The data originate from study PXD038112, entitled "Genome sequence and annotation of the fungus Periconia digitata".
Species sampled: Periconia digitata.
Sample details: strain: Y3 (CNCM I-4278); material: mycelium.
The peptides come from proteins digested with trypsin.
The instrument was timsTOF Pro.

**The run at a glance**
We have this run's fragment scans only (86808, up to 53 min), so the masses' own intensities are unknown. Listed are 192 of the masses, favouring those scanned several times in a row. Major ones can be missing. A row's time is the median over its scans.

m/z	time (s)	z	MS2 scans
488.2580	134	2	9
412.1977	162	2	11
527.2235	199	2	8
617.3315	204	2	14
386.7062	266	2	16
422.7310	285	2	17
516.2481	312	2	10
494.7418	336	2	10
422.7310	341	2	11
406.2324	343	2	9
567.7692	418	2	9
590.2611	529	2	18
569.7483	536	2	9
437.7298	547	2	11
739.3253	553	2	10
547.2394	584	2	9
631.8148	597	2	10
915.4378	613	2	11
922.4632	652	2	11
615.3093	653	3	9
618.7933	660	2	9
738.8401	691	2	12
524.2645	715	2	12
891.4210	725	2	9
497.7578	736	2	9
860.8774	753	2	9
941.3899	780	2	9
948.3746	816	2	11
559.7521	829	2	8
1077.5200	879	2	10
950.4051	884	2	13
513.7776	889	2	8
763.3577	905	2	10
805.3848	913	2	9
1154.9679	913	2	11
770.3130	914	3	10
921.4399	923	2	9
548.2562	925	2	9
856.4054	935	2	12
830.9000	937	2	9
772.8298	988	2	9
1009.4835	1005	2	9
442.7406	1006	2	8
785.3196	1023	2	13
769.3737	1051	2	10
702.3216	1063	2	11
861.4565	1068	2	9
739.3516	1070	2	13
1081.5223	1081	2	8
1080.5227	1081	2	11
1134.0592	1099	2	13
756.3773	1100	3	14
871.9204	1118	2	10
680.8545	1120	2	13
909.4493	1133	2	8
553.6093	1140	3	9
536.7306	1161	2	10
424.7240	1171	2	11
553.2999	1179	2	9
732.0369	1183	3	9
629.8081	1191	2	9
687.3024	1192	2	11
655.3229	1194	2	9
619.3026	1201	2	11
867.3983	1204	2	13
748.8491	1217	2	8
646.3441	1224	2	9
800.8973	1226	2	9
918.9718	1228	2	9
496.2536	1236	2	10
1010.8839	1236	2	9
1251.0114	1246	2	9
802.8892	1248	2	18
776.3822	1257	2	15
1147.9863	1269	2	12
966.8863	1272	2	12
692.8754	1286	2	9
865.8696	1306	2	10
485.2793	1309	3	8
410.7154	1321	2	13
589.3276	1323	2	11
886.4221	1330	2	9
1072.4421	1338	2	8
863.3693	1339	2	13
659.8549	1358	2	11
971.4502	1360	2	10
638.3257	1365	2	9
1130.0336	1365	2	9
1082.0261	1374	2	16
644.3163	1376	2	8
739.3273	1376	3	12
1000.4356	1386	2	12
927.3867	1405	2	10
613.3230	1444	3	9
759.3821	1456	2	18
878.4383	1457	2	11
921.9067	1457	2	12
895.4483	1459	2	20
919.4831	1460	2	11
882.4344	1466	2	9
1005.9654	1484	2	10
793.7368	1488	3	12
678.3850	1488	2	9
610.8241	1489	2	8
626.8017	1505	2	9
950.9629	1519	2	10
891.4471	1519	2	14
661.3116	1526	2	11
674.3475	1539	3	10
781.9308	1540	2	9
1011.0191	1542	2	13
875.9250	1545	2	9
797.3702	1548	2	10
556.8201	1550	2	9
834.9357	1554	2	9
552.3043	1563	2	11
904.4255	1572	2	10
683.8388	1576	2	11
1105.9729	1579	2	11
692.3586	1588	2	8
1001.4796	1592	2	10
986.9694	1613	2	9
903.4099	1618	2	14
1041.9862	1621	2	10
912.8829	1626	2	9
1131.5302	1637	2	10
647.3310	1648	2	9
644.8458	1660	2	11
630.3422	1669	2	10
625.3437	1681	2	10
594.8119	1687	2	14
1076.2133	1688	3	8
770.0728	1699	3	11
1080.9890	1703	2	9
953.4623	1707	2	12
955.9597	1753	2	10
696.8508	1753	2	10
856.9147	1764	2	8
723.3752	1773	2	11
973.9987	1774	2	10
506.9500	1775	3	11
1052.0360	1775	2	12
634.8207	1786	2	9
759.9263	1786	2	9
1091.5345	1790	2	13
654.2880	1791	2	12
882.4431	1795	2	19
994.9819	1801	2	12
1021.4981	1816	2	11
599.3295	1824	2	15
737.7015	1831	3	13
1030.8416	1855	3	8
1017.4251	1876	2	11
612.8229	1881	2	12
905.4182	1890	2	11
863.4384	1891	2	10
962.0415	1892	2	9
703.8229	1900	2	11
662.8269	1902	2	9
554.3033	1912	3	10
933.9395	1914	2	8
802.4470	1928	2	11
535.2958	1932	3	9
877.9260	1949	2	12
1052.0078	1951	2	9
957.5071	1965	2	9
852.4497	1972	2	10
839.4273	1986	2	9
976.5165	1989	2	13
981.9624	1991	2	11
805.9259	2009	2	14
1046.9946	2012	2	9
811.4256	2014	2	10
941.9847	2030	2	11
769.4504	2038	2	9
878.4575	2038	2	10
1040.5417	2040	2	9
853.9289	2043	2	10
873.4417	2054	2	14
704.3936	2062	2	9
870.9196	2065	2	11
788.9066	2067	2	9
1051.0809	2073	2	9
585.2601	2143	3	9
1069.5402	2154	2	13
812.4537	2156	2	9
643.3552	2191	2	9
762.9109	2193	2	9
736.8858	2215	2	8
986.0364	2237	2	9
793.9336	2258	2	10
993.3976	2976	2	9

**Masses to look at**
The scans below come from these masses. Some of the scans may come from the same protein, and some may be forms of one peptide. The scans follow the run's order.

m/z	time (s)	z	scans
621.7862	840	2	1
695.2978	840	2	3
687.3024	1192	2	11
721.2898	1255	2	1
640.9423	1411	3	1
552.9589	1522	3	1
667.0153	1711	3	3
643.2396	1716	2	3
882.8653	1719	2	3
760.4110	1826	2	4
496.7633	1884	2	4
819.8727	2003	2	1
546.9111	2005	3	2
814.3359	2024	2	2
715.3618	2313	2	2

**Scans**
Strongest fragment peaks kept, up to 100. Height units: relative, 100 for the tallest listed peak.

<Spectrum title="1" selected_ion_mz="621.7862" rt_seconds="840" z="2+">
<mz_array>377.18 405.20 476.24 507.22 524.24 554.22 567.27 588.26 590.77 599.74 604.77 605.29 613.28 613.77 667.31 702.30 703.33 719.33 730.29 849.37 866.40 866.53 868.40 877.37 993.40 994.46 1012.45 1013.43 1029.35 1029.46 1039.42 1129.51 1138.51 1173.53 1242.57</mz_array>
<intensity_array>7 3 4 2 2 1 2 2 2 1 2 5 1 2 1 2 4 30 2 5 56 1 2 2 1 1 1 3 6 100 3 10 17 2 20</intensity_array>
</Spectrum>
First choice: NVYFNEASGNK
P(correct): 99%
Could also be: n/a
Source protein: Tubulin beta chain (PDIGIT_LOCUS981, A0A9W4XDQ7)
Peak labels: 377.18 -> b3 | 405.20 -> y4 | 476.24 -> y5 | 507.22 -> b4-NH3 | 524.24 -> b4 | 554.22 -> YFNE internal | 588.26 -> y6-NH3 | 605.29 -> y6 | 613.28 -> parent-NH3²⁺ | 702.30 -> y7-NH3 | 719.33 -> y7 | 849.37 -> y8-NH3 | 866.40 -> y8 | 1012.45 -> y9-NH3 | 1029.46 -> y9 | 1242.57 -> parent

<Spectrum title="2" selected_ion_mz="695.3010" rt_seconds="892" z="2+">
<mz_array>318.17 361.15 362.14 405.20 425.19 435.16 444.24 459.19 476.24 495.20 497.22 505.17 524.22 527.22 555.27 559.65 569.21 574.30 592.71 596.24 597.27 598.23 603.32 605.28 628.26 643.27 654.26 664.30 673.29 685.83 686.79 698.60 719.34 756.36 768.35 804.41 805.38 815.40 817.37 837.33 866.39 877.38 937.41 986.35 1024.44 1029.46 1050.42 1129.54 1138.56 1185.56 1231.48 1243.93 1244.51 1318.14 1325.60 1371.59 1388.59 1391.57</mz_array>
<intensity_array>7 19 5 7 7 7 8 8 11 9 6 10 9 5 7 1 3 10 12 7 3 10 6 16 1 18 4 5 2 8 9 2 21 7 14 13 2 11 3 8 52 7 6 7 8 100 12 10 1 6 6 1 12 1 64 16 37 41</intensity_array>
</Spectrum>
Against scan 1, the neutral mass is about 147.03 Da heavier. The peaks in common include that scan's y4, y5, y6, y7, y8 and y9. Shifted by that mass: that scan's b3 to 524.22 (b4 here).
First choice: M[Oxidation]NVYFNEASGNK
P(correct): 99%
Could also be: n/a
Source protein: Tubulin beta chain (PDIGIT_LOCUS981, A0A9W4XDQ7)
Peak labels: 318.17 -> y3 | 361.15 -> b3 | 405.20 -> y4 | 425.19 -> y8-NH3²⁺ | 476.24 -> y5 | 524.22 -> b4 | 605.28 -> y6 | 654.26 -> b5-NH3 | 686.79 -> parent-NH3²⁺ | 719.34 -> y7 | 866.39 -> y8 | 1029.46 -> y9

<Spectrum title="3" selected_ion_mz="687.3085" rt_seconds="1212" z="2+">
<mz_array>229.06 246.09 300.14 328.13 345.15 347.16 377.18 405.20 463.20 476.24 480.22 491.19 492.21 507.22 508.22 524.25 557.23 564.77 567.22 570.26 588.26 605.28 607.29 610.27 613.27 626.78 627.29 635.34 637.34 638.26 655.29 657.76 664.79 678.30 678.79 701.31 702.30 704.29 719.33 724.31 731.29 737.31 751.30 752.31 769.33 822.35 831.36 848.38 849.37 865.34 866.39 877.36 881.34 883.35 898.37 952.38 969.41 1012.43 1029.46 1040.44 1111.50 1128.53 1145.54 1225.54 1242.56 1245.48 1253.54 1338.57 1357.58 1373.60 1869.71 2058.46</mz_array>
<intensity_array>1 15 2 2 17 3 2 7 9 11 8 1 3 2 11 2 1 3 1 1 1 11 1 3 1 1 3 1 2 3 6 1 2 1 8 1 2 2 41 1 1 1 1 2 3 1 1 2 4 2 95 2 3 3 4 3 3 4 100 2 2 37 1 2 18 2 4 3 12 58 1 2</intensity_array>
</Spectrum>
Against scan 2, the neutral mass is about 15.99 Da lighter. The peaks in common include that scan's y4, y5, y6, y7, y8 and y9. Moved by the same mass: that scan's b3 to 345.15.
First choice: MNVYFNEASGNK
P(correct): 99%
Could also be: n/a
Source protein: Tubulin beta chain (PDIGIT_LOCUS981, A0A9W4XDQ7)
Peak labels: 229.06 -> b2-NH3 | 246.09 -> b2 | 328.13 -> b3-NH3 | 345.15 -> b3 | 377.18 -> NVY internal | 405.20 -> y4 | 476.24 -> y5 | 480.22 -> a4 | 491.19 -> b4-NH3 | 508.22 -> b4 | 524.25 -> NVYF internal | 564.77 -> y10²⁺ | 588.26 -> y6-NH3 | 605.28 -> y6 | 613.27 -> y11-NH3²⁺ | 638.26 -> b5-NH3 | 655.29 -> b5 | 678.30 -> parent-H2O²⁺ | 678.79 -> parent-NH3²⁺ | 701.31 -> y7-H2O | 702.30 -> y7-NH3 | 719.33 -> y7 | 752.31 -> b6-NH3 | 769.33 -> b6 | 848.38 -> y8-H2O | 849.37 -> y8-NH3 | 866.39 -> y8 | 881.34 -> b7-NH3 | 898.37 -> b7 | 952.38 -> b8-NH3 | 969.41 -> b8 | 1012.43 -> y9-NH3 | 1029.46 -> y9 | 1111.50 -> y10-NH3 | 1128.53 -> y10 | 1225.54 -> y11-NH3 | 1242.56 -> y11 | 1373.60 -> parent

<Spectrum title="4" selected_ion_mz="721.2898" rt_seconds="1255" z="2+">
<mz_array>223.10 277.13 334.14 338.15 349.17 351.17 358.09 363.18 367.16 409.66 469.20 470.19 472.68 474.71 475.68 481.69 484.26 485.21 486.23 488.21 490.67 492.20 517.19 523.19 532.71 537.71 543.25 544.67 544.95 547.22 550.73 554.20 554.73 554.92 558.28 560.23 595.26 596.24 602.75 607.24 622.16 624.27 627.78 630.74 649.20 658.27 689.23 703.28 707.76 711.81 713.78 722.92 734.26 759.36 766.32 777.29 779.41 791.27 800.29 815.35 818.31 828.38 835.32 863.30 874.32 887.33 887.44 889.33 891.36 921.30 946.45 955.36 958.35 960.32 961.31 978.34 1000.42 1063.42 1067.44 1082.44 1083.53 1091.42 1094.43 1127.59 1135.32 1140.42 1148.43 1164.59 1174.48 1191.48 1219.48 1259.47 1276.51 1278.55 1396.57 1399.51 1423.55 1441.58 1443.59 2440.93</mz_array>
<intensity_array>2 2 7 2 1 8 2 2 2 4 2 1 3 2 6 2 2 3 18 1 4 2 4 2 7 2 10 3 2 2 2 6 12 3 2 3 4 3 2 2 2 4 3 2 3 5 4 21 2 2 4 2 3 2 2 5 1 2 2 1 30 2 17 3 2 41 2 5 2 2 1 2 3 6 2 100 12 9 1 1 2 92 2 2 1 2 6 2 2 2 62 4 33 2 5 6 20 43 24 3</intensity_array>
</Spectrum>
First choice: REAEGC[Carbamidomethyl]DC[Carbamidomethyl]LQGF
P(correct): 99%
Could also be: n/a
Source protein: Tubulin beta chain (PDIGIT_LOCUS981, A0A9W4XDQ7)
Peak labels: 223.10 -> y2 | 334.14 -> y3-NH3 | 351.17 -> y3 | 409.66 -> b7²⁺ | 469.20 -> b4-NH3 | 486.23 -> b4 | 543.25 -> b5 | 624.27 -> y5 | 703.28 -> b6 | 800.29 -> b7-H2O | 818.31 -> b7 | 960.32 -> b8-H2O | 961.31 -> b8-NH3 | 978.34 -> b8 | 1063.42 -> a9 | 1091.42 -> b9 | 1191.48 -> a10 | 1219.48 -> b10 | 1259.47 -> b11-NH3 | 1276.51 -> b11 | 1441.58 -> parent

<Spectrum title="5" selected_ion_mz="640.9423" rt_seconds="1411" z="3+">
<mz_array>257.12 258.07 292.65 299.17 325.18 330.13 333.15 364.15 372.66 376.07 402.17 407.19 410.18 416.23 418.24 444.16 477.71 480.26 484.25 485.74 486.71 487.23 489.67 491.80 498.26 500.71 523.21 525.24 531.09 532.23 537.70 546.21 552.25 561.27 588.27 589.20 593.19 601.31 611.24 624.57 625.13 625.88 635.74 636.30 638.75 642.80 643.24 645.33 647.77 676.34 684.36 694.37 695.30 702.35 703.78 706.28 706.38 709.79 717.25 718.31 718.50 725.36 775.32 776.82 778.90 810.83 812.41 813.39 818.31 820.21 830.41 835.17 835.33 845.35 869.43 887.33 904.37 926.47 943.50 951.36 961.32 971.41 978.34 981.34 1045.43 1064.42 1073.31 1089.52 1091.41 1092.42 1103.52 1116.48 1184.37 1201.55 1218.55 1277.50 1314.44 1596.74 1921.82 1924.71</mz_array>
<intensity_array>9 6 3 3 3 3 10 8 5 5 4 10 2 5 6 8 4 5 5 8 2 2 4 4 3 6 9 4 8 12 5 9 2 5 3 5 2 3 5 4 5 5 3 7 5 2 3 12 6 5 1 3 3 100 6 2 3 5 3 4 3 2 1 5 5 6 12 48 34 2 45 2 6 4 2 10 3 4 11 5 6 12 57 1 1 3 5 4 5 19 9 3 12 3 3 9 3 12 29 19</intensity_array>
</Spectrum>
Relative to scan 4, the neutral mass is about 479.24 Da heavier. Shared peaks include scan 4's b7, b8 and b9. Moved by the same mass: scan 4's y2 to 702.35 (y6 here), y3 to 830.41 (y7 here), y5 to 1103.52 (y9 here).
First choice: REAEGC[Carbamidomethyl]DC[Carbamidomethyl]LQGFQITH
P(correct): 99%
Could also be: n/a
Source protein: Tubulin beta chain (PDIGIT_LOCUS981, A0A9W4XDQ7)
Peak labels: 257.12 -> y2 | 330.13 -> EAE internal | 333.15 -> QGF internal | 407.19 -> y7-NH3²⁺ | 480.26 -> y4-H2O | 489.67 -> b8²⁺ | 498.26 -> y4 | 525.24 -> b5-H2O | 537.70 -> b9-NH3²⁺ | 546.21 -> b9²⁺ | 552.25 -> y9²⁺ | 638.75 -> b11²⁺ | 645.33 -> y5 | 702.35 -> y6 | 703.78 -> b12-NH3²⁺ | 709.79 -> y12-NH3²⁺ | 718.31 -> y12²⁺ | 812.41 -> y7-H2O | 813.39 -> y7-NH3 | 818.31 -> b7 | 830.41 -> y7 | 926.47 -> y8-NH3 | 943.50 -> y8 | 961.32 -> b8-NH3 | 978.34 -> b8 | 1091.41 -> b9 | 1103.52 -> y9 | 1201.55 -> y10-NH3 | 1218.55 -> y10

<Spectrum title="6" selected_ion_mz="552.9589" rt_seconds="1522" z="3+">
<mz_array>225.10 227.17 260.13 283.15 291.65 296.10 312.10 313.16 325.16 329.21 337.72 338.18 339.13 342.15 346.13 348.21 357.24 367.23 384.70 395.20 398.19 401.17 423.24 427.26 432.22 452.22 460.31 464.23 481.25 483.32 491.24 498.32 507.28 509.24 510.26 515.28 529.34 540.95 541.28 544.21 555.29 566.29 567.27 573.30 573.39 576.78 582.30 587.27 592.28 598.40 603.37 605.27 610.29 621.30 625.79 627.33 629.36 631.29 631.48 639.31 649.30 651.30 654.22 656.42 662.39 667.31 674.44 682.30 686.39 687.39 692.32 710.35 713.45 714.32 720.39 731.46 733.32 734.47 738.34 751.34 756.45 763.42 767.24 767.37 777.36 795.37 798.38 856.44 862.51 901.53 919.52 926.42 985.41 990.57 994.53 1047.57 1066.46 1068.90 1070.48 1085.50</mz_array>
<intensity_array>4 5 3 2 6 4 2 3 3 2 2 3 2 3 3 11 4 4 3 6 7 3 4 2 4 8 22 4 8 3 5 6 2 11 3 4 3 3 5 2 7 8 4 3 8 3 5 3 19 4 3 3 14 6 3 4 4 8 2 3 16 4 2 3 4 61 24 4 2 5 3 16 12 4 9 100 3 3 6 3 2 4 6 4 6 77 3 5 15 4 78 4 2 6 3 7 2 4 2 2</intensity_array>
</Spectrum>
First choice: HSLGGGTGAGMGTLLISK
P(correct): 99%
Could also be: n/a
Source protein: Tubulin beta chain (PDIGIT_LOCUS981, A0A9W4XDQ7)
Peak labels: 225.10 -> b2 | 227.17 -> LL internal | 325.16 -> b8-H2O²⁺ | 329.21 -> y3-H2O | 337.72 -> y6²⁺ | 338.18 -> b3 | 395.20 -> b4 | 398.19 -> b10²⁺ | 423.24 -> y8-NH3²⁺ | 452.22 -> b5 | 460.31 -> y4 | 491.24 -> b6-H2O | 509.24 -> b6 | 515.28 -> y11-H2O²⁺ | 573.39 -> y5 | 582.30 -> a7 | 592.28 -> b7-H2O | 610.29 -> b7 | 639.31 -> a8 | 649.30 -> b8-H2O | 656.42 -> y6-H2O | 667.31 -> b8 | 674.44 -> y6 | 710.35 -> a9 | 713.45 -> y7-H2O | 731.46 -> y7 | 738.34 -> b9 | 767.37 -> a10 | 777.36 -> b10-H2O | 795.37 -> b10 | 862.51 -> y8 | 901.53 -> y9-H2O | 919.52 -> y9 | 926.42 -> b11 | 990.57 -> y10 | 1047.57 -> y11 | 1066.46 -> b13-H2O

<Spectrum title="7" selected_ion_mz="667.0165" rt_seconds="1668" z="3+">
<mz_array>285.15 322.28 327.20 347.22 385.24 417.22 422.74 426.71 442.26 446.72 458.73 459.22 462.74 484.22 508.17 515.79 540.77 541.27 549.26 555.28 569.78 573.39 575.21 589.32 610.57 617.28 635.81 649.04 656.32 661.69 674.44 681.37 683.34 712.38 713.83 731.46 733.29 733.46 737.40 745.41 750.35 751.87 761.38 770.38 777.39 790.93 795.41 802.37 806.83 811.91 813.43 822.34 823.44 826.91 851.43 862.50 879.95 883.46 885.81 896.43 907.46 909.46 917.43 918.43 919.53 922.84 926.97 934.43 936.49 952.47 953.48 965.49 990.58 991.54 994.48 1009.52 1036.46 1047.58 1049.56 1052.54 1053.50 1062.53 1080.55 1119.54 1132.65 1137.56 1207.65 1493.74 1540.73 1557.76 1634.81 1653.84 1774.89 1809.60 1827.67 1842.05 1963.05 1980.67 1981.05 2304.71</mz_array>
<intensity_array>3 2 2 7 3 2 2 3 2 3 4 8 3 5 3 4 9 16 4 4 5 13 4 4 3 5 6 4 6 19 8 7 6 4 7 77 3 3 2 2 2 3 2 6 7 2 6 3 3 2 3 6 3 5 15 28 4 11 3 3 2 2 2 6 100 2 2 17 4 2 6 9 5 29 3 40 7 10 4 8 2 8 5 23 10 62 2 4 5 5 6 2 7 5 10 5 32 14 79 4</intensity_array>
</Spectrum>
Compared with scan 6, this peptide measures about 342.17 Da heavier. Shared peaks include scan 6's y5, y6, y7, y8, y9, y10 and y11. Moved by the same mass: scan 6's b6 to 851.43 (b9 here), b7 to 952.47 (b10 here), b10 to 1137.56 (b13 here).
First choice: QITHSLGGGTGAGMGTLLISK
P(correct): 99%
Could also be: n/a
Source protein: Tubulin beta chain (PDIGIT_LOCUS981, A0A9W4XDQ7)
Peak labels: 347.22 -> y3 | 385.24 -> GTLL internal | 417.22 -> b9-H2O²⁺ | 422.74 -> y8-H2O²⁺ | 515.79 -> y11-NH3²⁺ | 540.77 -> b12²⁺ | 573.39 -> y5 | 674.44 -> y6 | 713.83 -> b16²⁺ | 731.46 -> y7 | 737.40 -> b7 | 761.38 -> b17-H2O²⁺ | 770.38 -> b17²⁺ | 777.39 -> b8-NH3 | 823.44 -> a9 | 826.91 -> b18²⁺ | 851.43 -> b9 | 862.50 -> y8 | 883.46 -> b19²⁺ | 919.53 -> y9 | 926.97 -> b20²⁺ | 952.47 -> b10 | 990.58 -> y10 | 1009.52 -> b11 | 1047.58 -> y11 | 1052.54 -> a12 | 1062.53 -> b12-H2O | 1080.55 -> b12 | 1119.54 -> b13-H2O | 1137.56 -> b13 | 1634.81 -> b18-H2O

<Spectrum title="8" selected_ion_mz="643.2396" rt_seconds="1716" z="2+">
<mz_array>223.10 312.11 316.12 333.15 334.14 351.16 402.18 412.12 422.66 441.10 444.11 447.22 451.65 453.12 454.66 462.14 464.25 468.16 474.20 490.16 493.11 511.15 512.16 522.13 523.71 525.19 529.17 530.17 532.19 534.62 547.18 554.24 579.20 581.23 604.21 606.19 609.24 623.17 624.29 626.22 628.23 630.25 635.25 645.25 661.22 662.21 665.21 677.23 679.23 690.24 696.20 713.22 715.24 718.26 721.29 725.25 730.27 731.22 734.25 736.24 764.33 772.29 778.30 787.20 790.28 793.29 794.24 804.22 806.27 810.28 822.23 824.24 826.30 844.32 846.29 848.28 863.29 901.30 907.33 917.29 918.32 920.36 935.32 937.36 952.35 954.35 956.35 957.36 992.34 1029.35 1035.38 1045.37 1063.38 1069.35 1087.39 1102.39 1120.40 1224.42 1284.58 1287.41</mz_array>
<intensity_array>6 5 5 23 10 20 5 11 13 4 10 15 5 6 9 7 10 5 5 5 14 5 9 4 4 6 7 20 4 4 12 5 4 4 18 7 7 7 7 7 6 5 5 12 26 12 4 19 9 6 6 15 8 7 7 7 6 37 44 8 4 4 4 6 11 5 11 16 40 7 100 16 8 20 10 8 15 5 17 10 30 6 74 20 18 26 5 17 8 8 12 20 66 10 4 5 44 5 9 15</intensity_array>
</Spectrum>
Relative to scan 4, this peptide measures about 156.10 Da lighter. Recurring here: scan 4's y3. Moved by the same mass: scan 4's b6 to 547.18 (b5 here), b7 to 662.21 (b6 here), b8 to 822.23 (b7 here), b9 to 935.32 (b8 here), b10 to 1063.38 (b9 here).
First choice: EAEGC[Carbamidomethyl]DC[Carbamidomethyl]LQGF
P(correct): 99%
Could also be: n/a
Source protein: Tubulin beta chain (PDIGIT_LOCUS981, A0A9W4XDQ7)
Peak labels: 334.14 -> y3-NH3 | 351.16 -> y3 | 402.18 -> C[Carbamidomethyl]LQ internal | 447.22 -> y4-NH3 | 464.25 -> y4 | 493.11 -> GC[Carbamidomethyl]DC[Carbamidomethyl] internal | 529.17 -> b5-H2O | 547.18 -> b5 | 662.21 -> b6 | 721.29 -> y6-H2O | 794.24 -> a7 | 804.22 -> b7-H2O | 822.23 -> b7 | 907.33 -> a8 | 935.32 -> b8 | 956.35 -> y8 | 1035.38 -> a9 | 1045.37 -> b9-H2O | 1063.38 -> b9 | 1102.39 -> b10-H2O | 1120.40 -> b10

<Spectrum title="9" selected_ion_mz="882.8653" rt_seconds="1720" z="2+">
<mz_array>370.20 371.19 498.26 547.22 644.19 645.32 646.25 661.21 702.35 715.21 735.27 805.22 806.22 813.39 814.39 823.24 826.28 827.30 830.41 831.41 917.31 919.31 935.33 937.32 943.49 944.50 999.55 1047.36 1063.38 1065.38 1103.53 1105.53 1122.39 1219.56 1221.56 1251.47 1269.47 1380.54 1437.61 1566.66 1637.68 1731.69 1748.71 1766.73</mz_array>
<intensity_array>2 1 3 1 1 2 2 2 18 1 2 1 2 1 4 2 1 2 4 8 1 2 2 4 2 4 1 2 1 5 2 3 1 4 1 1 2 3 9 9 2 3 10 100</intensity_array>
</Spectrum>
Relative to scan 5, the neutral mass is about 156.09 Da lighter. Recurring here: scan 5's y4, y6, y7, y8 and y9. Shifted by that mass: that scan's b9 to 935.33 (b8 here).
First choice: EAEGC[Carbamidomethyl]DC[Carbamidomethyl]LQGFQITH
P(correct): 90%
Could also be: n/a
Source protein: Tubulin beta chain (PDIGIT_LOCUS981, A0A9W4XDQ7)
Peak labels: 498.26 -> y4 | 702.35 -> y6 | 813.39 -> y7-NH3 | 830.41 -> y7 | 917.31 -> b8-H2O | 935.33 -> b8 | 943.49 -> y8 | 1063.38 -> b9 | 1103.53 -> y9

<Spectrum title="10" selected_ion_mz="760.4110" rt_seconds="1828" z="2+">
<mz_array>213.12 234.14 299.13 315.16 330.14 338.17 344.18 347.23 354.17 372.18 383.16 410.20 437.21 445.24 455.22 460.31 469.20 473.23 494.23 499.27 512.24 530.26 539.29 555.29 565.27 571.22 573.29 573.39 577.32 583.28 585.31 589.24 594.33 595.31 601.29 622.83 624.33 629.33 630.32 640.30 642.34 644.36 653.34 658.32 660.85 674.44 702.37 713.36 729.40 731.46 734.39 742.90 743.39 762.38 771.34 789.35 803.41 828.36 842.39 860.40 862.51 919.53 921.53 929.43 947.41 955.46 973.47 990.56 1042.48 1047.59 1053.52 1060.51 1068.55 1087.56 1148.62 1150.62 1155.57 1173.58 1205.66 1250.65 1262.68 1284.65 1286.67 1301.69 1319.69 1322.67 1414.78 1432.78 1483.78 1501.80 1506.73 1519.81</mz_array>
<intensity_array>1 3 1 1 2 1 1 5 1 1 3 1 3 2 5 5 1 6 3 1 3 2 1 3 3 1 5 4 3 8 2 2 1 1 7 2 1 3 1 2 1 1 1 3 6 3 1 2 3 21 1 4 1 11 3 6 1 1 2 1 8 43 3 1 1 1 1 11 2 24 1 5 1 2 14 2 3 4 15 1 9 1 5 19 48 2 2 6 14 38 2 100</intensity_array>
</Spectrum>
Against scan 6, this peptide measures about 137.05 Da lighter. The peaks in common include scan 6's y4, y5, y6, y7, y8, y9, y10 and y11. Moved by the same mass: that scan's b6 to 372.18 (b5 here), b7 to 473.23 (b6 here), b8 to 530.26 (b7 here), b9 to 601.29 (b8 here), b10 to 658.32 (b9 here).
First choice: SLGGGTGAGMGTLLISK
P(correct): 99%
Could also be: n/a
Source protein: Tubulin beta chain (PDIGIT_LOCUS981, A0A9W4XDQ7)
Peak labels: 315.16 -> b4 | 347.23 -> y3 | 354.17 -> b5-H2O | 372.18 -> b5 | 445.24 -> a6 | 455.22 -> b6-H2O | 460.31 -> y4 | 473.23 -> b6 | 512.24 -> b7-H2O | 530.26 -> b7 | 573.29 -> a8 | 573.39 -> y5 | 583.28 -> b8-H2O | 594.33 -> y13-H2O²⁺ | 601.29 -> b8 | 622.83 -> y14-H2O²⁺ | 640.30 -> b9-H2O | 658.32 -> b9 | 674.44 -> y6 | 731.46 -> y7 | 771.34 -> b10-H2O | 789.35 -> b10 | 828.36 -> b11-H2O | 862.51 -> y8 | 919.53 -> y9 | 929.43 -> b12-H2O | 947.41 -> b12 | 990.56 -> y10 | 1042.48 -> b13-H2O | 1047.59 -> y11 | 1060.51 -> b13 | 1148.62 -> y12 | 1155.57 -> b14-H2O | 1173.58 -> b14 | 1205.66 -> y13 | 1262.68 -> y14 | 1286.67 -> b15 | 1301.69 -> y15-H2O | 1319.69 -> y15 | 1414.78 -> y16-H2O | 1432.78 -> y16 | 1519.81 -> parent

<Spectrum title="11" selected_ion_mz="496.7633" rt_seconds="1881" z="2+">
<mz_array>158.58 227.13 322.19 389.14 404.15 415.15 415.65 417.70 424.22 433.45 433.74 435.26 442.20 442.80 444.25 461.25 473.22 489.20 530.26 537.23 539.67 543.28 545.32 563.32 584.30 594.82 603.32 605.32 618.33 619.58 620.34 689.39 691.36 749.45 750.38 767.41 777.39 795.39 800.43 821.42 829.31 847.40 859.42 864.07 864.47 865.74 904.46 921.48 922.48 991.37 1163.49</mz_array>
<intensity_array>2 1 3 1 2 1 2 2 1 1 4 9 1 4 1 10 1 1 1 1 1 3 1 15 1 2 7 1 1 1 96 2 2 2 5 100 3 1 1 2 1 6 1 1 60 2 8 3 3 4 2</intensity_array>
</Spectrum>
First choice: AGPFGQLFR
P(correct): 99%
Could also be: n/a
Source protein: Tubulin beta chain (PDIGIT_LOCUS981, A0A9W4XDQ7)
Peak labels: 322.19 -> y2 | 424.22 -> y7-NH3²⁺ | 435.26 -> y3 | 461.25 -> y8²⁺ | 543.28 -> PFGQL internal | 563.32 -> y4 | 603.32 -> y5-NH3 | 620.34 -> y5 | 750.38 -> y6-NH3 | 767.41 -> y6 | 864.47 -> y7 | 904.46 -> y8-NH3 | 921.48 -> y8

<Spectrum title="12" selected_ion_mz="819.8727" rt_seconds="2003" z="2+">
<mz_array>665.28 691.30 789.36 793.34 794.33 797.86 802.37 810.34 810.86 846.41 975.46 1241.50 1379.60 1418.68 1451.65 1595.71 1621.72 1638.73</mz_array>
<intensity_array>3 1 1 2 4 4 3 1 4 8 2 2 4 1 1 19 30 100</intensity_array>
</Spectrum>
First choice: AVLVDLEPGTMDAVR with an iron(III) ion in place of three protons (+52.911 Da) (unlocalised)
P(correct): 40%
Could also be: anything else - 60%
Source protein: Tubulin beta chain (PDIGIT_LOCUS981, A0A9W4XDQ7), if the peptide is right
Peak labels: 793.34 -> b7 | 810.86 -> parent-H2O²⁺ | 846.41 -> y8 | 975.46 -> y9 | 1638.73 -> parent

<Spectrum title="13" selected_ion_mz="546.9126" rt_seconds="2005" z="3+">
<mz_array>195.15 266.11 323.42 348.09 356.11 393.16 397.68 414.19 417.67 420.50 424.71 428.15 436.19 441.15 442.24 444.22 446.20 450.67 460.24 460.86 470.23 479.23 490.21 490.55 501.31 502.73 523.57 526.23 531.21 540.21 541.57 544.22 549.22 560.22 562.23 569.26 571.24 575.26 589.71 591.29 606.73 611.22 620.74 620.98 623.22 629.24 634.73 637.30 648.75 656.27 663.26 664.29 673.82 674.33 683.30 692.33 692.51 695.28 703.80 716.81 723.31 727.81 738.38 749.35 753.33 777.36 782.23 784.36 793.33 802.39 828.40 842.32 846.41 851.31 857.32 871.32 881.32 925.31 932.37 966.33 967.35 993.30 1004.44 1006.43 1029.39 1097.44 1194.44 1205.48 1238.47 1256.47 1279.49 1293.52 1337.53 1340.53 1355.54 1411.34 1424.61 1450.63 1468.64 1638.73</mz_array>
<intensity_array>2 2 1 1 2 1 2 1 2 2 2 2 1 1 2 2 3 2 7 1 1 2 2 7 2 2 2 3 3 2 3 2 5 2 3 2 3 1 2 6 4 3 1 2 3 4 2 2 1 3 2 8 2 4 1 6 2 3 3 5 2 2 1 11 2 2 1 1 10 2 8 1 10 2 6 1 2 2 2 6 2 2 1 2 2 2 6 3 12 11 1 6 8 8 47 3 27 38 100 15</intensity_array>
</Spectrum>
First choice: AVLVDLEPGTMDAVR + an iron(III) ion in place of three protons (+52.911 Da) (site open)
P(correct): 90%
Could also be: n/a
Source protein: Tubulin beta chain (PDIGIT_LOCUS981, A0A9W4XDQ7)
Peak labels: 442.24 -> y4-H2O | 460.24 -> y4 | 479.23 -> y9-H2O²⁺ | 490.21 -> y13³⁺ | 591.29 -> y5 | 664.29 -> b6 | 674.33 -> y6-H2O | 692.33 -> y6 | 749.35 -> y7 | 784.36 -> y14²⁺ | 793.33 -> b7 | 828.40 -> y8-H2O | 846.41 -> y8 | 1238.47 -> y11-H2O | 1256.47 -> y11 | 1337.53 -> y12-H2O | 1355.54 -> y12 | 1450.63 -> y13-H2O | 1468.64 -> y13 | 1638.73 -> parent

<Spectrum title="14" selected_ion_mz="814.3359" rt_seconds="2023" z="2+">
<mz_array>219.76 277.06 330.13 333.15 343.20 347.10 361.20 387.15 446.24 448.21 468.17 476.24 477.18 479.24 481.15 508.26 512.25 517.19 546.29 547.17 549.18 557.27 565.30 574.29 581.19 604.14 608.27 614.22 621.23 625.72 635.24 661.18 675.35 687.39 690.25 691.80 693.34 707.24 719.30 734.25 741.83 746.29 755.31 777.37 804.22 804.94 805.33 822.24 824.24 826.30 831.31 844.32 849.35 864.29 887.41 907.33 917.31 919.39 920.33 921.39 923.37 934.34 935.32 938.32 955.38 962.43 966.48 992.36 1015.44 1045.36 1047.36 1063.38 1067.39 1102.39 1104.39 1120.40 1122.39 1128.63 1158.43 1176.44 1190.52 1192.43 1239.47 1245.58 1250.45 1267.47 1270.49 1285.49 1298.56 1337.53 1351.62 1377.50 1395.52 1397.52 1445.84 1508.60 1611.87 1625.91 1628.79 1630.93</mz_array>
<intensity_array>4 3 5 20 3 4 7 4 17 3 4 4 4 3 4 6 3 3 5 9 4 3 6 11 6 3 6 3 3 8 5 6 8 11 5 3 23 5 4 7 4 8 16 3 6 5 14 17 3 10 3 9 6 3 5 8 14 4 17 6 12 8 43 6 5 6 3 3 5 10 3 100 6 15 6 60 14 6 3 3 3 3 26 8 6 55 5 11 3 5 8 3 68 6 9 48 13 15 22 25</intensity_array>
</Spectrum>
Against scan 9, the neutral mass is about 137.06 Da lighter. Shared peaks include that scan's b8 and b9. Moved by the same mass: that scan's y4 to 361.20 (y3 here), y6 to 565.30 (y5 here), y7 to 693.34 (y6 here), y9 to 966.48 (y8 here).
First choice: EAEGC[Carbamidomethyl]DC[Carbamidomethyl]LQGFQIT
P(correct): 99%
Could also be: n/a
Source protein: Tubulin beta chain (PDIGIT_LOCUS981, A0A9W4XDQ7)
Peak labels: 330.13 -> b3 | 343.20 -> y3-H2O | 347.10 -> EGC[Carbamidomethyl] internal | 361.20 -> y3 | 387.15 -> b4 | 446.24 -> LQGF internal | 547.17 -> b5 | 549.18 -> C[Carbamidomethyl]DC[Carbamidomethyl]L internal | 565.30 -> y5 | 675.35 -> y6-H2O | 693.34 -> y6 | 804.22 -> b7-H2O | 805.33 -> parent-H2O²⁺ | 822.24 -> b7 | 907.33 -> a8 | 917.31 -> b8-H2O | 935.32 -> b8 | 966.48 -> y8 | 1045.36 -> b9-H2O | 1063.38 -> b9 | 1102.39 -> b10-H2O | 1120.40 -> b10 | 1239.47 -> a11 | 1250.45 -> b11-NH3 | 1267.47 -> b11 | 1298.56 -> y11 | 1377.50 -> b12-H2O | 1395.52 -> b12 | 1508.60 -> b13

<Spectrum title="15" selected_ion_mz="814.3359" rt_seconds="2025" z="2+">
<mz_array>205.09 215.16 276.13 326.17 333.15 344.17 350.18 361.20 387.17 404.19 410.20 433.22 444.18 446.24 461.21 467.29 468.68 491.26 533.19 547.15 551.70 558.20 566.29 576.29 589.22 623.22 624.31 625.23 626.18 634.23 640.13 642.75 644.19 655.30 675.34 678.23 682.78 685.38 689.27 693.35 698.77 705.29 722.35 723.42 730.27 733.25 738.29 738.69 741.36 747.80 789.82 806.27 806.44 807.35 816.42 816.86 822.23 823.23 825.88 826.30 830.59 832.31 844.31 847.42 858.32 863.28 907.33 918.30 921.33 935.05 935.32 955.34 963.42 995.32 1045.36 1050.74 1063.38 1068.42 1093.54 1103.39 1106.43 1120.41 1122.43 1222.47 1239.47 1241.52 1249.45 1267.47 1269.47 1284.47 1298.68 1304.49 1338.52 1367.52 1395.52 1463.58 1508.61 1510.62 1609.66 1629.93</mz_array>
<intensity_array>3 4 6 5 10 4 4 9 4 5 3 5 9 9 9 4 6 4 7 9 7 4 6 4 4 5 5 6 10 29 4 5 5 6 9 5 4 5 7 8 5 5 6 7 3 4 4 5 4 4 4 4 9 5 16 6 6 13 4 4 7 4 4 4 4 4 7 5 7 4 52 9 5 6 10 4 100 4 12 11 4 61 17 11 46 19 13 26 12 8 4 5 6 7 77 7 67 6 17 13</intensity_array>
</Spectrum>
Same precursor as scan 14 and at about the same time. Recurring here: scan 14's b8, b9, b10, b11, b12, b13, y3 and y6.
First choice: EAEGC[Carbamidomethyl]DC[Carbamidomethyl]LQGFQIT
P(correct): 99%
Could also be: n/a
Source protein: Tubulin beta chain (PDIGIT_LOCUS981, A0A9W4XDQ7)
Peak labels: 344.17 -> y3-NH3 | 361.20 -> y3 | 446.24 -> LQGF internal | 644.19 -> b6-H2O | 675.34 -> y6-H2O | 693.35 -> y6 | 806.44 -> y7 | 822.23 -> b7 | 907.33 -> a8 | 935.32 -> b8 | 1045.36 -> b9-H2O | 1063.38 -> b9 | 1103.39 -> b10-NH3 | 1120.41 -> b10 | 1239.47 -> a11 | 1241.52 -> y10 | 1249.45 -> b11-H2O | 1267.47 -> b11 | 1367.52 -> a12 | 1395.52 -> b12 | 1508.61 -> b13

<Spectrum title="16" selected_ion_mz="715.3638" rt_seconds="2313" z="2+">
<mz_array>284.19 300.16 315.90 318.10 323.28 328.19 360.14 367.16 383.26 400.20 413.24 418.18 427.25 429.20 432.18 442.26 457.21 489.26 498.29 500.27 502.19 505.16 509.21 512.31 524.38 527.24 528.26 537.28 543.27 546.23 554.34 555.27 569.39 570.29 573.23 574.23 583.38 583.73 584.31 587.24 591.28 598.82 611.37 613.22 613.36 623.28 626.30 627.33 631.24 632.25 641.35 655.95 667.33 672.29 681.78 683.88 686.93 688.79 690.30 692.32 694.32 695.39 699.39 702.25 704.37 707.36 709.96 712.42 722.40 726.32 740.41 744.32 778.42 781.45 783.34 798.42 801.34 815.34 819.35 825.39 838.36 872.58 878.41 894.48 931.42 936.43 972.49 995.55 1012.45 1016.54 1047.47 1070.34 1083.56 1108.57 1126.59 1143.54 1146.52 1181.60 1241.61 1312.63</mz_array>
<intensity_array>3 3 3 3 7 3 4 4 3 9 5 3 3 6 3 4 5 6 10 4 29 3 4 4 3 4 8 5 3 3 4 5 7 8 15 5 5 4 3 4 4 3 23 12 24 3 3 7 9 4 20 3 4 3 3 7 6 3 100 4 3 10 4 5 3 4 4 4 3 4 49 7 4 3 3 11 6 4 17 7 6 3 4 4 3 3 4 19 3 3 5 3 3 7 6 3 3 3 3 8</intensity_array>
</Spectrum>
First choice: AVLVDLEPGTMDAV
P(correct): 99%
Could also be: n/a
Source protein: Tubulin beta chain (PDIGIT_LOCUS981, A0A9W4XDQ7)
Peak labels: 284.19 -> b3 | 383.26 -> b4 | 427.25 -> VLVD internal | 498.29 -> b5 | 502.19 -> PGTMD internal | 573.23 -> PGTMDA internal | 583.38 -> a6 | 611.37 -> b6 | 672.29 -> y7-H2O | 690.30 -> y7 | 712.42 -> a7 | 722.40 -> b7-H2O | 740.41 -> b7 | 801.34 -> y8-H2O | 819.35 -> y8 | 894.48 -> b9 | 995.55 -> b10 | 1047.47 -> y10 | 1108.57 -> b11-H2O | 1126.59 -> b11 | 1146.52 -> y11 | 1241.61 -> b12 | 1312.63 -> b13

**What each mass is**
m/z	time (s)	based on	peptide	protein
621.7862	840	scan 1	NVYFNEASGNK	Tubulin beta chain (A0A9W4XDQ7)
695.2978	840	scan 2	M[Oxidation]NVYFNEASGNK	Tubulin beta chain (A0A9W4XDQ7)
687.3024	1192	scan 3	MNVYFNEASGNK	Tubulin beta chain (A0A9W4XDQ7)
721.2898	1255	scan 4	REAEGC[Carbamidomethyl]DC[Carbamidomethyl]LQGF	Tubulin beta chain (A0A9W4XDQ7)
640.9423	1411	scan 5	REAEGC[Carbamidomethyl]DC[Carbamidomethyl]LQGFQITH	Tubulin beta chain (A0A9W4XDQ7)
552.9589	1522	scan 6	HSLGGGTGAGMGTLLISK	Tubulin beta chain (A0A9W4XDQ7)
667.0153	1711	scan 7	QITHSLGGGTGAGMGTLLISK	Tubulin beta chain (A0A9W4XDQ7)
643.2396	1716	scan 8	EAEGC[Carbamidomethyl]DC[Carbamidomethyl]LQGF	Tubulin beta chain (A0A9W4XDQ7)
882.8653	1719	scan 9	EAEGC[Carbamidomethyl]DC[Carbamidomethyl]LQGFQITH	Tubulin beta chain (A0A9W4XDQ7)
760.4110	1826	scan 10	SLGGGTGAGMGTLLISK	Tubulin beta chain (A0A9W4XDQ7)
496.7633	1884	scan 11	AGPFGQLFR	Tubulin beta chain (A0A9W4XDQ7)
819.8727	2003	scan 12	AVLVDLEPGTMDAVR + an iron(III) ion in place of three protons (+52.911 Da) (site open) (only a guess)	Tubulin beta chain (A0A9W4XDQ7), if the peptide is right
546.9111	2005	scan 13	AVLVDLEPGTMDAVR with an iron(III) ion in place of three protons (+52.911 Da) (unlocalised)	Tubulin beta chain (A0A9W4XDQ7)
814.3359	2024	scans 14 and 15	EAEGC[Carbamidomethyl]DC[Carbamidomethyl]LQGFQIT	Tubulin beta chain (A0A9W4XDQ7)
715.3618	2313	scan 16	AVLVDLEPGTMDAV	Tubulin beta chain (A0A9W4XDQ7)

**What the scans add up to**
- Scans 1, 2, 3, 4, 5, 6, 7, 8, 9, 10, 11, 13, 14, 15 and 16: 13 peptides of Tubulin beta chain (PDIGIT_LOCUS981, A0A9W4XDQ7). These scans cover residues 107-118, 123-146 and 182-214 of its 507 residues. Scan 12 may belong here too.